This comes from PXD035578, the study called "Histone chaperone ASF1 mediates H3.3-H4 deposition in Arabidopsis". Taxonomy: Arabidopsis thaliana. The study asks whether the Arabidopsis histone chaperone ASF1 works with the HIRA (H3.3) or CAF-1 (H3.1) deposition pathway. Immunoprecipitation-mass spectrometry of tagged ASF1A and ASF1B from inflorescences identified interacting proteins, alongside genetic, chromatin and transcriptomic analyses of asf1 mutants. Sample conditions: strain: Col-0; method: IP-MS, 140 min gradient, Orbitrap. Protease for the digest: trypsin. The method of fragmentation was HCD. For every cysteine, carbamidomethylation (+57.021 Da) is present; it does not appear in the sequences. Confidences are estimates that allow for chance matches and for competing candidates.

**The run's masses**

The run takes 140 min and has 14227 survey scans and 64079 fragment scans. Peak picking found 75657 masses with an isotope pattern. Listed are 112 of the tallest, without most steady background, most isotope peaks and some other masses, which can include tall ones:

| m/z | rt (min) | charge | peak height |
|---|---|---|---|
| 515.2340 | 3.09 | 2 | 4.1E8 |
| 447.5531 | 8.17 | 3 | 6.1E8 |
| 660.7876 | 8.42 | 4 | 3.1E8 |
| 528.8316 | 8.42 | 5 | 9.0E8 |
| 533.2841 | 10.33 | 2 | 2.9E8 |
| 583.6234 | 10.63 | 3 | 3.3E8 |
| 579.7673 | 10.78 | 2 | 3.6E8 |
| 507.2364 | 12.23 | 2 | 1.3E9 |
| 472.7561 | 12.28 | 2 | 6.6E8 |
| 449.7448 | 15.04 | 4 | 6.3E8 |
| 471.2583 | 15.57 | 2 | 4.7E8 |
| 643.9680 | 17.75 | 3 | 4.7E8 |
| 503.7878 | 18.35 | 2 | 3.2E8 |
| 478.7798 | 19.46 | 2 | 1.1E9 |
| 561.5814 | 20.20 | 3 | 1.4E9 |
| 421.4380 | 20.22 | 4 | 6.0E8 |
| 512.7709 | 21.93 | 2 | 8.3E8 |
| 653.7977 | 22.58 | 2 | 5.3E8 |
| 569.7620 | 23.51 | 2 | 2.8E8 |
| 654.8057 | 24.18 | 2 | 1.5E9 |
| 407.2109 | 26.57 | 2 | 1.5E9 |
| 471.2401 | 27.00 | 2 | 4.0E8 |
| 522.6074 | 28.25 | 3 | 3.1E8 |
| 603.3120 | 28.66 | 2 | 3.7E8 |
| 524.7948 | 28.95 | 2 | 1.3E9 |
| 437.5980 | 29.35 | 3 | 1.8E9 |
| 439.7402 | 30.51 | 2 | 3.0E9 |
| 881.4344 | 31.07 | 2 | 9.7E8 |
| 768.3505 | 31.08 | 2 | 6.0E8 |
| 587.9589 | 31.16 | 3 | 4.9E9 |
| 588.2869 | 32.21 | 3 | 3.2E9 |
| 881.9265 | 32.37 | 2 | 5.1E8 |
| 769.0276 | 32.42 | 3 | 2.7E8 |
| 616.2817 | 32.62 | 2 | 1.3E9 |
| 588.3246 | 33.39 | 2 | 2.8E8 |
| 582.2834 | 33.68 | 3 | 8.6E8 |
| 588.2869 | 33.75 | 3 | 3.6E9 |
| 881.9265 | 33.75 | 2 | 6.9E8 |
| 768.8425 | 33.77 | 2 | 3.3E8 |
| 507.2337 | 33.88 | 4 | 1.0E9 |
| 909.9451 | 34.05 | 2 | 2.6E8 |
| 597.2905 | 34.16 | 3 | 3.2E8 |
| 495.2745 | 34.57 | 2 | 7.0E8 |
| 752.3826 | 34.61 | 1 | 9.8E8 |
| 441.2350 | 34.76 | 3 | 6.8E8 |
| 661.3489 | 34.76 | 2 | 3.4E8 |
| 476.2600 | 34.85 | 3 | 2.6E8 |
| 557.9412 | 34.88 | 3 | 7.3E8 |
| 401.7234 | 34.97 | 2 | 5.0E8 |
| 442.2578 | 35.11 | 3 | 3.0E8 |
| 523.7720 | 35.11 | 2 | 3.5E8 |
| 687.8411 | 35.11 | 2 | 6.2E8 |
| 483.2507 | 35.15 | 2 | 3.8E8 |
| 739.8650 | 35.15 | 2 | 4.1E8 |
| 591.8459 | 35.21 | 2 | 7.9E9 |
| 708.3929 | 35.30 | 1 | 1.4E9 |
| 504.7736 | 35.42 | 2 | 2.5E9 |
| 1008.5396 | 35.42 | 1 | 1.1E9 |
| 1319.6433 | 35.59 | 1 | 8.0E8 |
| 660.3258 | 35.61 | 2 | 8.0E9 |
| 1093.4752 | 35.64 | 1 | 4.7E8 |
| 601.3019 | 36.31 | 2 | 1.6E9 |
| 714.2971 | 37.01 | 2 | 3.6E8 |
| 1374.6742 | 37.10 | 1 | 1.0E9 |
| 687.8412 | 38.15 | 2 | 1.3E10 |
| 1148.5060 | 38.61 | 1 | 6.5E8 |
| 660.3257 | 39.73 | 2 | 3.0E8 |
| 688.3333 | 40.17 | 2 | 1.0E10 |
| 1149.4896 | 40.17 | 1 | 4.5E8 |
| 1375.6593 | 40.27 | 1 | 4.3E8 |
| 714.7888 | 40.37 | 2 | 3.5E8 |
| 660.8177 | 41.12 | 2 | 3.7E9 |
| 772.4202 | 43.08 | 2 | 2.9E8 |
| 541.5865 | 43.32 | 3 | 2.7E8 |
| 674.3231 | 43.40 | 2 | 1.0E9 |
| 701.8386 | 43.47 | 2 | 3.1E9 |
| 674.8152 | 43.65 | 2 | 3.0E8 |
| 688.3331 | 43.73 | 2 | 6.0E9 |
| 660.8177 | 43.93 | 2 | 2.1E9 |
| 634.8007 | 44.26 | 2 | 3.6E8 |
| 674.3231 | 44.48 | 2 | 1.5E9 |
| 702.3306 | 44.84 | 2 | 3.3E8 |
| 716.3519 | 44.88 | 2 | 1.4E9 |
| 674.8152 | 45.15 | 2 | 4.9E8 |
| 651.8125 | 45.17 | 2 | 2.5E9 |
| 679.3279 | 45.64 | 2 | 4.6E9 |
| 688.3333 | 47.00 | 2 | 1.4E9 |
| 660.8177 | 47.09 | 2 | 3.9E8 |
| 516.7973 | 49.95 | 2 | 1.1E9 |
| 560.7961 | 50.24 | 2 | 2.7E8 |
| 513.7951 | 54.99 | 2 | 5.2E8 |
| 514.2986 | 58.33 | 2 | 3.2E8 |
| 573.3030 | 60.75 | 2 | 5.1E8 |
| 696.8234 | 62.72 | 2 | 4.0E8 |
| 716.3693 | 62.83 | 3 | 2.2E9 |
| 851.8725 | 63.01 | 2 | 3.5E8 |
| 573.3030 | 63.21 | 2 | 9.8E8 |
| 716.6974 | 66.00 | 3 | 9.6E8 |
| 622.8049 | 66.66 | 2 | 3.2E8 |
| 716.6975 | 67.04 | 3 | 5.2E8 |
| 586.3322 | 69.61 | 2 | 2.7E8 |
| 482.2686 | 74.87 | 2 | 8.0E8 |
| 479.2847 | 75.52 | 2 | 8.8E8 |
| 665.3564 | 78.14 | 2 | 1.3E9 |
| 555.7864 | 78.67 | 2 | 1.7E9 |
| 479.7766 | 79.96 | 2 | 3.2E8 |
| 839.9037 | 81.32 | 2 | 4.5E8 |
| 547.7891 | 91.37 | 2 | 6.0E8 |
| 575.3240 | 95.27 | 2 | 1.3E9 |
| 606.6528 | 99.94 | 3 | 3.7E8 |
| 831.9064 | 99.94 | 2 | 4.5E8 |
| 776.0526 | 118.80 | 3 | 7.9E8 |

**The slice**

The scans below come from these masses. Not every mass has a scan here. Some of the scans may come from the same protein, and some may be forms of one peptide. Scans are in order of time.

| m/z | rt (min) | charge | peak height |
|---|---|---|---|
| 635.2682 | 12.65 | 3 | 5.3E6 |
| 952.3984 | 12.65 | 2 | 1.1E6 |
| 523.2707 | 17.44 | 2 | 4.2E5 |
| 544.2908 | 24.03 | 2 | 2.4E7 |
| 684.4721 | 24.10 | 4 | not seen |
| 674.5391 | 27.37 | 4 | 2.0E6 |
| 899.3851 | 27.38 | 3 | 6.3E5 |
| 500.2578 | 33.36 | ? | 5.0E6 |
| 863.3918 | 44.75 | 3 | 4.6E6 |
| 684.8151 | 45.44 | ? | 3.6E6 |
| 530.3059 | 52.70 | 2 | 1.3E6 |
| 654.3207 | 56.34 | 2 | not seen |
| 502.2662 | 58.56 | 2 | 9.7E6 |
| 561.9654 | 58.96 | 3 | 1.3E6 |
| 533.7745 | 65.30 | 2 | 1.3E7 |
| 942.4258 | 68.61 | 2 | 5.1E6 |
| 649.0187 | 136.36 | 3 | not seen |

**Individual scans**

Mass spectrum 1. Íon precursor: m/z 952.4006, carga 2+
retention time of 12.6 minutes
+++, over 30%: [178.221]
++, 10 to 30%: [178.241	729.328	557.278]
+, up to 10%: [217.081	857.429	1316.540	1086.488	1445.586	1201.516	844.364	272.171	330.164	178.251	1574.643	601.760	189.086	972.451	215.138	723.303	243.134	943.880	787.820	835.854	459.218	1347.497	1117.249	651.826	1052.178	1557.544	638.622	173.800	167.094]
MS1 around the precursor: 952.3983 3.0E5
Best hit: SELEEDDNDKGDGNNPR (confident, 99%)
Protein: Bms1-type G domain-containing protein (AXX17_At1g06360, A0A178WK84)
Annotation:
* 189.086 = a2+
* 217.081 = b2+
* 272.171 = y2+
* 330.164 = b3+
* 557.278 = y5+
* 723.303 = y13++
* 729.328 = y7+
* 787.820 = y14++
* 835.854 = y15-NH3++
* 844.364 = y15++
* 857.429 = y8+
* 943.880 = prec-NH3++
* 972.451 = y9+
* 1086.488 = y10+
* 1201.516 = y11+
* 1316.540 = y12+
* 1347.497 = b12+
* 1445.586 = y13+
* 1574.643 = y14+

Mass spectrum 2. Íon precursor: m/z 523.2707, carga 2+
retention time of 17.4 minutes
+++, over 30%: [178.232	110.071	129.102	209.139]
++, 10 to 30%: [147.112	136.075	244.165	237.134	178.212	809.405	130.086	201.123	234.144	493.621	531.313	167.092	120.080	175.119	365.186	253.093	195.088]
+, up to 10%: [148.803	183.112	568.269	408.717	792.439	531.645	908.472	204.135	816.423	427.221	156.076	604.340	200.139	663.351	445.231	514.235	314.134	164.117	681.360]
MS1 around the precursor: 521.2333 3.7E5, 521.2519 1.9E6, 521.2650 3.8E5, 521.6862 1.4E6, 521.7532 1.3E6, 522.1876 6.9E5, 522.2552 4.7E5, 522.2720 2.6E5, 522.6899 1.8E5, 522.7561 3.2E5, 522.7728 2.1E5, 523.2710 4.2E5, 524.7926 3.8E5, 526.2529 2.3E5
Best hit: HVTETLMSK (confident, 99%)
Protein: Ribosomal RNA-processing protein 42 (MLP3.20, Q9SSE1)
Annotation:
* 110.071 = imm(H)
* 129.102 = y1-H2O+
* 130.086 = y1-NH3+
* 147.112 = y1+
* 209.139 = a2+
* 234.144 = y2+
* 237.134 = b2+
* 365.186 = y3+
* 445.231 = internal-TETL
* 568.269 = b5+
* 663.351 = b6-H2O+
* 681.360 = b6+
* 809.405 = y7+
* 908.472 = y8+

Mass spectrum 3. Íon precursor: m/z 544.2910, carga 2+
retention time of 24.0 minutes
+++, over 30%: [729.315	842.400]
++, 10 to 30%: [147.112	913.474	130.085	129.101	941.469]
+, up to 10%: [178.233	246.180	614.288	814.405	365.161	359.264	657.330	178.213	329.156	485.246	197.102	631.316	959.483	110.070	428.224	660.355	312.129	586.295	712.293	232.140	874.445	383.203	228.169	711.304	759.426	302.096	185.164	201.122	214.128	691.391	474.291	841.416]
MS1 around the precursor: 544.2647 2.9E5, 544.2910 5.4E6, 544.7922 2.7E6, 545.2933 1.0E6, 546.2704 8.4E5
Best hit: GRDVGEDLVK (confident, 99%)
Protein: Bms1-type G domain-containing protein (AXX17_At1g06360, A0A178WK84)
Annotation:
* 129.101 = y1-H2O+
* 130.085 = y1-NH3+
* 147.112 = y1+
* 197.102 = b2-NH3+
* 214.128 = b2+
* 228.169 = y2-H2O+
* 246.180 = y2+
* 302.096 = internal-GED
* 312.129 = b3-NH3+
* 329.156 = b3+
* 359.264 = y3+
* 365.161 = b7++
* 428.224 = b4+
* 474.291 = y4+
* 485.246 = b5+
* 586.295 = a6+
* 614.288 = b6+
* 660.355 = y6+
* 711.304 = b7-H2O+
* 712.293 = b7-NH3+
* 729.315 = b7+
* 759.426 = y7+
* 814.405 = a8+
* 842.400 = b8+
* 874.445 = y8+
* 913.474 = a9+
* 941.469 = b9+

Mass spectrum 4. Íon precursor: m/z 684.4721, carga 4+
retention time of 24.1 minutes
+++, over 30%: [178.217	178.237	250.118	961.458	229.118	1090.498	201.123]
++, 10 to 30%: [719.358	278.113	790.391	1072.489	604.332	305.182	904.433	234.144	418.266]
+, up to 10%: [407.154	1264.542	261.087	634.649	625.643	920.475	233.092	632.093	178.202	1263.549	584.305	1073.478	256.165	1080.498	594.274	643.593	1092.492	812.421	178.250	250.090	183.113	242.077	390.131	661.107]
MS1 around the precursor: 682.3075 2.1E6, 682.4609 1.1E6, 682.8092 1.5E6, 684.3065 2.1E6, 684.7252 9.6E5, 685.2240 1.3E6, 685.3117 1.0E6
Best hit: none found
A peptide near this m/z would explain some peaks: NYEGNADGEIASK (2+, m/z 684.31): y2+ 234.144, b2+ 278.113, y3+ 305.182, b3+ 407.154, y4+ 418.266, y6+ 604.332, y7+ 719.358, y8+ 790.391, y9+ 904.433, y10+ 961.458, y11+ 1090.498

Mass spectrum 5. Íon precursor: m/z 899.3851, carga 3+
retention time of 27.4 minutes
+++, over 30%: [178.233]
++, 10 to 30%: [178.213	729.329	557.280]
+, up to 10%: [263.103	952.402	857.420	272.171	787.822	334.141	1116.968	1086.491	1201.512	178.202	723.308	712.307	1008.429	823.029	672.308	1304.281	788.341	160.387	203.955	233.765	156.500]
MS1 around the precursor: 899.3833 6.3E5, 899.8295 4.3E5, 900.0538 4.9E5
Best hit: FDAESNKSELEEDDNDKGDGNNPR via the M+1 peak (confident, 99%)
Protein: Bms1-type G domain-containing protein (AXX17_At1g06360, A0A178WK84)
Annotation:
* 263.103 = b2+
* 272.171 = y2+
* 334.141 = b3+
* 557.280 = y5+
* 672.308 = y6+
* 712.307 = y7-NH3+
* 723.308 = y13++
* 729.329 = y7+
* 787.822 = y14++
* 857.420 = y8+
* 952.402 = y17++
* 1008.429 = b9+
* 1086.491 = y10+
* 1201.512 = y11+

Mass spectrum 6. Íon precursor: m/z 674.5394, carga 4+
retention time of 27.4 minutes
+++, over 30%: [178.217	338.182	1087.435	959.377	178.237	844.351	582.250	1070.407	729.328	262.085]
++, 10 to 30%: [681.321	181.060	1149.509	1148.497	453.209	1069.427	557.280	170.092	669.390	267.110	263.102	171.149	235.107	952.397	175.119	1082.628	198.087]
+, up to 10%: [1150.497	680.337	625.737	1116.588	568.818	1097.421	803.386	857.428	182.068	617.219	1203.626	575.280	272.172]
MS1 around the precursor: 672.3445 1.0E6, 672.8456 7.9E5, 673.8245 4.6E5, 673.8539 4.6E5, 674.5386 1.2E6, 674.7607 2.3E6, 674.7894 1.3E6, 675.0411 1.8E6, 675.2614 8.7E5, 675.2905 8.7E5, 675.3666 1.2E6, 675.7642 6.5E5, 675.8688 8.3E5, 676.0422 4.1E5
Compared with scan 1, the neutral mass is about 791.34 Da heavier. Shared peaks include scan 1's y2+, y5+, y7+, y8+ and y15++.
Best hit: FDAESNKSELEEDDNDKGDGNNPR (fairly confident, 90%)
Protein: Bms1-type G domain-containing protein (AXX17_At1g06360, A0A178WK84)
Annotation:
* 175.119 = y1+
* 235.107 = a2+
* 263.102 = b2+
* 272.172 = y2+
* 557.280 = y5+
* 729.328 = y7+
* 844.351 = y15++
* 857.428 = y8+
* 952.397 = y17++

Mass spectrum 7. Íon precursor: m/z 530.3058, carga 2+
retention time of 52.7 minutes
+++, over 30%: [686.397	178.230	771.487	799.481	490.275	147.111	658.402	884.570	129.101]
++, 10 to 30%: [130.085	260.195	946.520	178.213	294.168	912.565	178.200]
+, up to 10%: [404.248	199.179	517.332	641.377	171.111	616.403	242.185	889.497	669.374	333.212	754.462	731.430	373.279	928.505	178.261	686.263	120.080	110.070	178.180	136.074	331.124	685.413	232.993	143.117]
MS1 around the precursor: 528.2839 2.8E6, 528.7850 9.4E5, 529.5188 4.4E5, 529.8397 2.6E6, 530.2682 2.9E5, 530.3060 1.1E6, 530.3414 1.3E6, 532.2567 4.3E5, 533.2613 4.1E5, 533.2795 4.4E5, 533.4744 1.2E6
Best hit: IGGTDVIASVK (confident, 99%)
Protein: Ribosomal RNA-processing protein 42 (MLP3.20, Q9SSE1)
Annotation:
* 129.101 = y1-H2O+
* 130.085 = y1-NH3+
* 143.117 = a2+
* 147.111 = y1+
* 171.111 = b2+
* 333.212 = y3+
* 404.248 = y4+
* 517.332 = y5+
* 616.403 = y6+
* 731.430 = y7+
* 889.497 = y9+
* 928.505 = y10-H2O+
* 946.520 = y10+

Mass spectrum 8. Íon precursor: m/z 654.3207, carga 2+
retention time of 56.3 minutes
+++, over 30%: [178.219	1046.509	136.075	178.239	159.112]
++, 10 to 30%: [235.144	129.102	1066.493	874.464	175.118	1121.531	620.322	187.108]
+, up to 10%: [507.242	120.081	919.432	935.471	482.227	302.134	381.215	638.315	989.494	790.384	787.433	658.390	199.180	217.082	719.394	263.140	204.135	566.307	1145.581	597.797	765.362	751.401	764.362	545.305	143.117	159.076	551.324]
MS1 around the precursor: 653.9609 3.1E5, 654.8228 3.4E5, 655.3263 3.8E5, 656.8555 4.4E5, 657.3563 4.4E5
Best hit: SVDASEVLSSADK (confident, 99%)
Protein: hypothetical protein (AT9943_LOCUS15640, A0A7G2F313)
Annotation:
* 129.102 = y1-H2O+
* 159.112 = a2+
* 187.108 = b2+
* 302.134 = b3+
* 507.242 = y5+
* 620.322 = y6+
* 719.394 = y7+
* 935.471 = y9+
* 1046.509 = b11+
* 1121.531 = y11+
Further peaks fit a co-eluting peptide: YVGDSELQLER (2+, m/z 654.82): y1+ 175.118, b2+ 263.140, y4+ 545.305, y5+ 658.390, y6+ 787.433, y7+ 874.464, y8+ 989.494, y10+ 1145.581

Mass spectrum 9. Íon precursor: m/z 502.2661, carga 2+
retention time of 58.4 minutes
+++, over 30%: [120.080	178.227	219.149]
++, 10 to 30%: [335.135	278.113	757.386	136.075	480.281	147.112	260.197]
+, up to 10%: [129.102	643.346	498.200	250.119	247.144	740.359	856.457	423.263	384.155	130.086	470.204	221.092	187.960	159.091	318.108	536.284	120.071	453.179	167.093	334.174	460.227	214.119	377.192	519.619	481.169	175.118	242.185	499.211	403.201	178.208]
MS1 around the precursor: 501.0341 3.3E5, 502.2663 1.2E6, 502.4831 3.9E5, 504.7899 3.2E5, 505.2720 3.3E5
Best hit: FVNYGYLK (confident, 99%)
Protein: Bms1-type G domain-containing protein (AXX17_At1g06360, A0A178WK84)
Annotation:
* 120.080 = imm(F)
* 129.102 = y1-H2O+
* 130.086 = y1-NH3+
* 136.075 = imm(Y)
* 147.112 = y1+
* 214.119 = internal-VN
* 219.149 = a2+
* 221.092 = internal-YG
* 242.185 = y2-H2O+
* 247.144 = b2+
* 250.119 = internal-NY-CO
* 260.197 = y2+
* 278.113 = internal-NY
* 334.174 = internal-GYL
* 335.135 = internal-NYG
* 384.155 = internal-YGY
* 423.263 = y3+
* 480.281 = y4+
* 498.200 = internal-NYGY
* 643.346 = y5+
* 740.359 = y6-NH3+
* 757.386 = y6+
* 856.457 = y7+

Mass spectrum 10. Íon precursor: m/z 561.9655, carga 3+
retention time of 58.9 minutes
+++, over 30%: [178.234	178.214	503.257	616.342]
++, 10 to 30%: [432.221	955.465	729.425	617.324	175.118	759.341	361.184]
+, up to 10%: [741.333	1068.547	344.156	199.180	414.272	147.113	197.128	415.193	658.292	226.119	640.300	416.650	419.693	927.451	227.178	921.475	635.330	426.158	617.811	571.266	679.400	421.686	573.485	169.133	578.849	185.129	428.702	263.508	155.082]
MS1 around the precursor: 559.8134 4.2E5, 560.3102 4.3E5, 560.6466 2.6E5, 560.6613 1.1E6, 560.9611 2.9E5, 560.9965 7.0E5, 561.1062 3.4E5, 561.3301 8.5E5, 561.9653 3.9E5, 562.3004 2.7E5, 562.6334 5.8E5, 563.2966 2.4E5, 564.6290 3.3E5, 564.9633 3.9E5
Best hit: GFQTHSTPVLLAAGER (confident, 99%)
Protein: 26S proteasome non-ATPase regulatory subunit 2 homolog A (RPN1A, Q9SIV2) (or a close relative)
Annotation:
* 169.133 = internal-PV-CO
* 175.118 = y1+
* 185.129 = internal-LA
* 197.128 = internal-PV
* 344.156 = y3-NH3+
* 361.184 = y3+
* 415.193 = y4-NH3+
* 419.693 = b8-H2O++
* 428.702 = b8++
* 432.221 = y4+
* 503.257 = y5+
* 571.266 = b5+
* 616.342 = y6+
* 658.292 = b6+
* 729.425 = y7+
* 741.333 = b7-H2O+
* 759.341 = b7+
* 955.465 = b9+
* 1068.547 = b10+

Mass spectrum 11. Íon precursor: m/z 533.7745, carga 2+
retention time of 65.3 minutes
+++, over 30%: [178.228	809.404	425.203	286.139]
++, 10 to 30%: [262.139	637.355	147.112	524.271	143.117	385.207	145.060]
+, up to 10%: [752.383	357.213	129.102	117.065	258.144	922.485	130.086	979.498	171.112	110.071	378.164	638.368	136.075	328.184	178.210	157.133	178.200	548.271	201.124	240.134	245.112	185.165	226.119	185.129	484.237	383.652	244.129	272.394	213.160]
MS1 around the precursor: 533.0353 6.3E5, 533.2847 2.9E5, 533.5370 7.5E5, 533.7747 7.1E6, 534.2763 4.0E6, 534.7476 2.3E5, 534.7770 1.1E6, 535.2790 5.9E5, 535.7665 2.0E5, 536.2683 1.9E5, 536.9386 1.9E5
Best hit: SGIGDLVYDK (confident, 99%)
Protein: Bms1-type G domain-containing protein (AXX17_At1g06360, A0A178WK84)
Annotation:
* 117.065 = a2+
* 129.102 = y1-H2O+
* 130.086 = y1-NH3+
* 136.075 = imm(Y)
* 143.117 = internal-GI-CO
* 145.060 = b2+
* 147.112 = y1+
* 171.112 = internal-GI
* 185.165 = internal-LV-CO
* 213.160 = internal-LV
* 240.134 = b3-H2O+
* 244.129 = y2-H2O+
* 245.112 = y2-NH3+
* 258.144 = b3+
* 262.139 = y2+
* 286.139 = internal-IGD
* 328.184 = internal-DLV
* 378.164 = internal-VYD
* 385.207 = internal-GDLV
* 425.203 = y3+
* 524.271 = y4+
* 637.355 = y5+
* 752.383 = y6+
* 809.404 = y7+
* 922.485 = y8+
* 979.498 = y9+

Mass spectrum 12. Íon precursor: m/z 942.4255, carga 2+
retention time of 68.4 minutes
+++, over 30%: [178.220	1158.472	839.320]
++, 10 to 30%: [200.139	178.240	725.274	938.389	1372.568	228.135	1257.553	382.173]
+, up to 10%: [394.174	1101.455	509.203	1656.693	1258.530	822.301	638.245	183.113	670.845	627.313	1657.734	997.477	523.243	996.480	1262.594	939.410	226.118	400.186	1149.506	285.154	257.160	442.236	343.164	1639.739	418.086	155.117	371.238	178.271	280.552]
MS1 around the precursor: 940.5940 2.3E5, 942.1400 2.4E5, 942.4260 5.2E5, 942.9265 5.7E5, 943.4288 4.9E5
Best hit: NLGGGLDVGYVNSEDCSK (confident, 99%)
Protein: Bms1-type G domain-containing protein (AXX17_At1g06360, A0A178WK84)
Annotation:
* 200.139 = a2+
* 228.135 = b2+
* 257.160 = a3+
* 285.154 = b3+
* 343.164 = internal-GGLD
* 382.173 = b5-NH3+
* 394.174 = y3+
* 509.203 = y4+
* 627.313 = b7+
* 638.245 = y5+
* 725.274 = y6+
* 822.301 = y7-NH3+
* 839.320 = y7+
* 938.389 = y8+
* 1101.455 = y9+
* 1158.472 = y10+
* 1257.553 = y11+
* 1372.568 = y12+

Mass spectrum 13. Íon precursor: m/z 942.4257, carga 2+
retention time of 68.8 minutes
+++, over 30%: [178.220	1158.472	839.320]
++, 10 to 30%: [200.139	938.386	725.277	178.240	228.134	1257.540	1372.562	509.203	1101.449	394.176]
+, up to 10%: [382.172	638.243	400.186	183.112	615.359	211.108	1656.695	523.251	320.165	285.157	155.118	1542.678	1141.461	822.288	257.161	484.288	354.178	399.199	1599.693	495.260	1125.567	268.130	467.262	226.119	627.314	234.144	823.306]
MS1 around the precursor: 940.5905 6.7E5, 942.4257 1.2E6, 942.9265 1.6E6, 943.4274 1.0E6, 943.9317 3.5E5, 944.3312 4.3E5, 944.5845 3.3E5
Same precursor as scan 12 and at about the same time. Shared peaks include that scan's y5+, y6+, y7+, y8+, y9+, y10+, y11+ and y12+.
Best hit: NLGGGLDVGYVNSEDCSK (confident, 99%)
Protein: Bms1-type G domain-containing protein (AXX17_At1g06360, A0A178WK84)
Annotation:
* 200.139 = a2+
* 211.108 = b2-NH3+
* 228.134 = b2+
* 234.144 = y2+
* 257.161 = a3+
* 268.130 = b3-NH3+
* 285.157 = b3+
* 382.172 = b5-NH3+
* 394.176 = y3+
* 399.199 = b5+
* 495.260 = b6-NH3+
* 509.203 = y4+
* 627.314 = b7+
* 638.243 = y5+
* 725.277 = y6+
* 822.288 = y7-NH3+
* 839.320 = y7+
* 938.386 = y8+
* 1101.449 = y9+
* 1141.461 = y10-NH3+
* 1158.472 = y10+
* 1257.540 = y11+
* 1372.562 = y12+
* 1542.678 = y14+
* 1599.693 = y15+
* 1656.695 = y16+

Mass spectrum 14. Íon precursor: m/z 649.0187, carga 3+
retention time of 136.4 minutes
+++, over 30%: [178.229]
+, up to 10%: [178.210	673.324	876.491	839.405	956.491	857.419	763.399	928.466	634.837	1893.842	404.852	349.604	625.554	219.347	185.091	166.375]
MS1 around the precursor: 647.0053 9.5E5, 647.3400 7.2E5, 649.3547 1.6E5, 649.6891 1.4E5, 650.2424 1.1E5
Best hit: RSGSGLDPSVILDMISVAK (fairly confident, 90%)
Protein: Ribosomal RNA-processing protein 42 (MLP3.20, Q9SSE1)
Annotation:
* 673.324 = b7+
* 763.399 = y7+
* 839.405 = b9-H2O+
* 857.419 = b9+
* 876.491 = y8+
* 956.491 = b10+

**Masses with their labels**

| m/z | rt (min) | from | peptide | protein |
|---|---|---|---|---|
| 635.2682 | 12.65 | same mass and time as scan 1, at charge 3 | SELEEDDNDKGDGNNPR | Bms1-type G domain-containing protein (A0A178WK84) |
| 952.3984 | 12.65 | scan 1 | SELEEDDNDKGDGNNPR | Bms1-type G domain-containing protein (A0A178WK84) |
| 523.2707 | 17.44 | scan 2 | HVTETLMSK | MLP3.20 |
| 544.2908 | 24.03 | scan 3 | GRDVGEDLVK | Bms1-type G domain-containing protein (A0A178WK84) |
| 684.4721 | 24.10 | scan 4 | unassigned | - |
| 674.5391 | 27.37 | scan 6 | FDAESNKSELEEDDNDKGDGNNPR | Bms1-type G domain-containing protein (A0A178WK84) |
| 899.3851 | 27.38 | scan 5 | FDAESNKSELEEDDNDKGDGNNPR via the M+1 peak | Bms1-type G domain-containing protein (A0A178WK84) |
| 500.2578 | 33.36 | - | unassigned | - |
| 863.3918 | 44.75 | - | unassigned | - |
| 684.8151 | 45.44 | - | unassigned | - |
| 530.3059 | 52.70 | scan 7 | IGGTDVIASVK | MLP3.20 |
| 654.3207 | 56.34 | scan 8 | SVDASEVLSSADK | hypothetical protein (A0A7G2F313) |
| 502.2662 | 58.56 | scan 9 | FVNYGYLK | Bms1-type G domain-containing protein (A0A178WK84) |
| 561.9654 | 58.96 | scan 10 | GFQTHSTPVLLAAGER | RPN1A (or a close relative) |
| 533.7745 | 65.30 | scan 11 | SGIGDLVYDK | Bms1-type G domain-containing protein (A0A178WK84) |
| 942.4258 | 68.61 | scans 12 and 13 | NLGGGLDVGYVNSEDCSK | Bms1-type G domain-containing protein (A0A178WK84) |
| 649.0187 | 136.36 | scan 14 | RSGSGLDPSVILDMISVAK | MLP3.20 |

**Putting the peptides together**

- Scans 1, 3, 5, 6, 9, 11, 12 and 13: 6 peptides of Bms1-type G domain-containing protein (AXX17_At1g06360, A0A178WK84). These scans cover residues 341-350, 380-389, 601-626 and 714-737 of its 1175 residues.
- Scans 2, 7 and 14: 3 peptides of Ribosomal RNA-processing protein 42 (MLP3.20, Q9SSE1). These scans cover residues 50-60 and 255-282 of its 297 residues.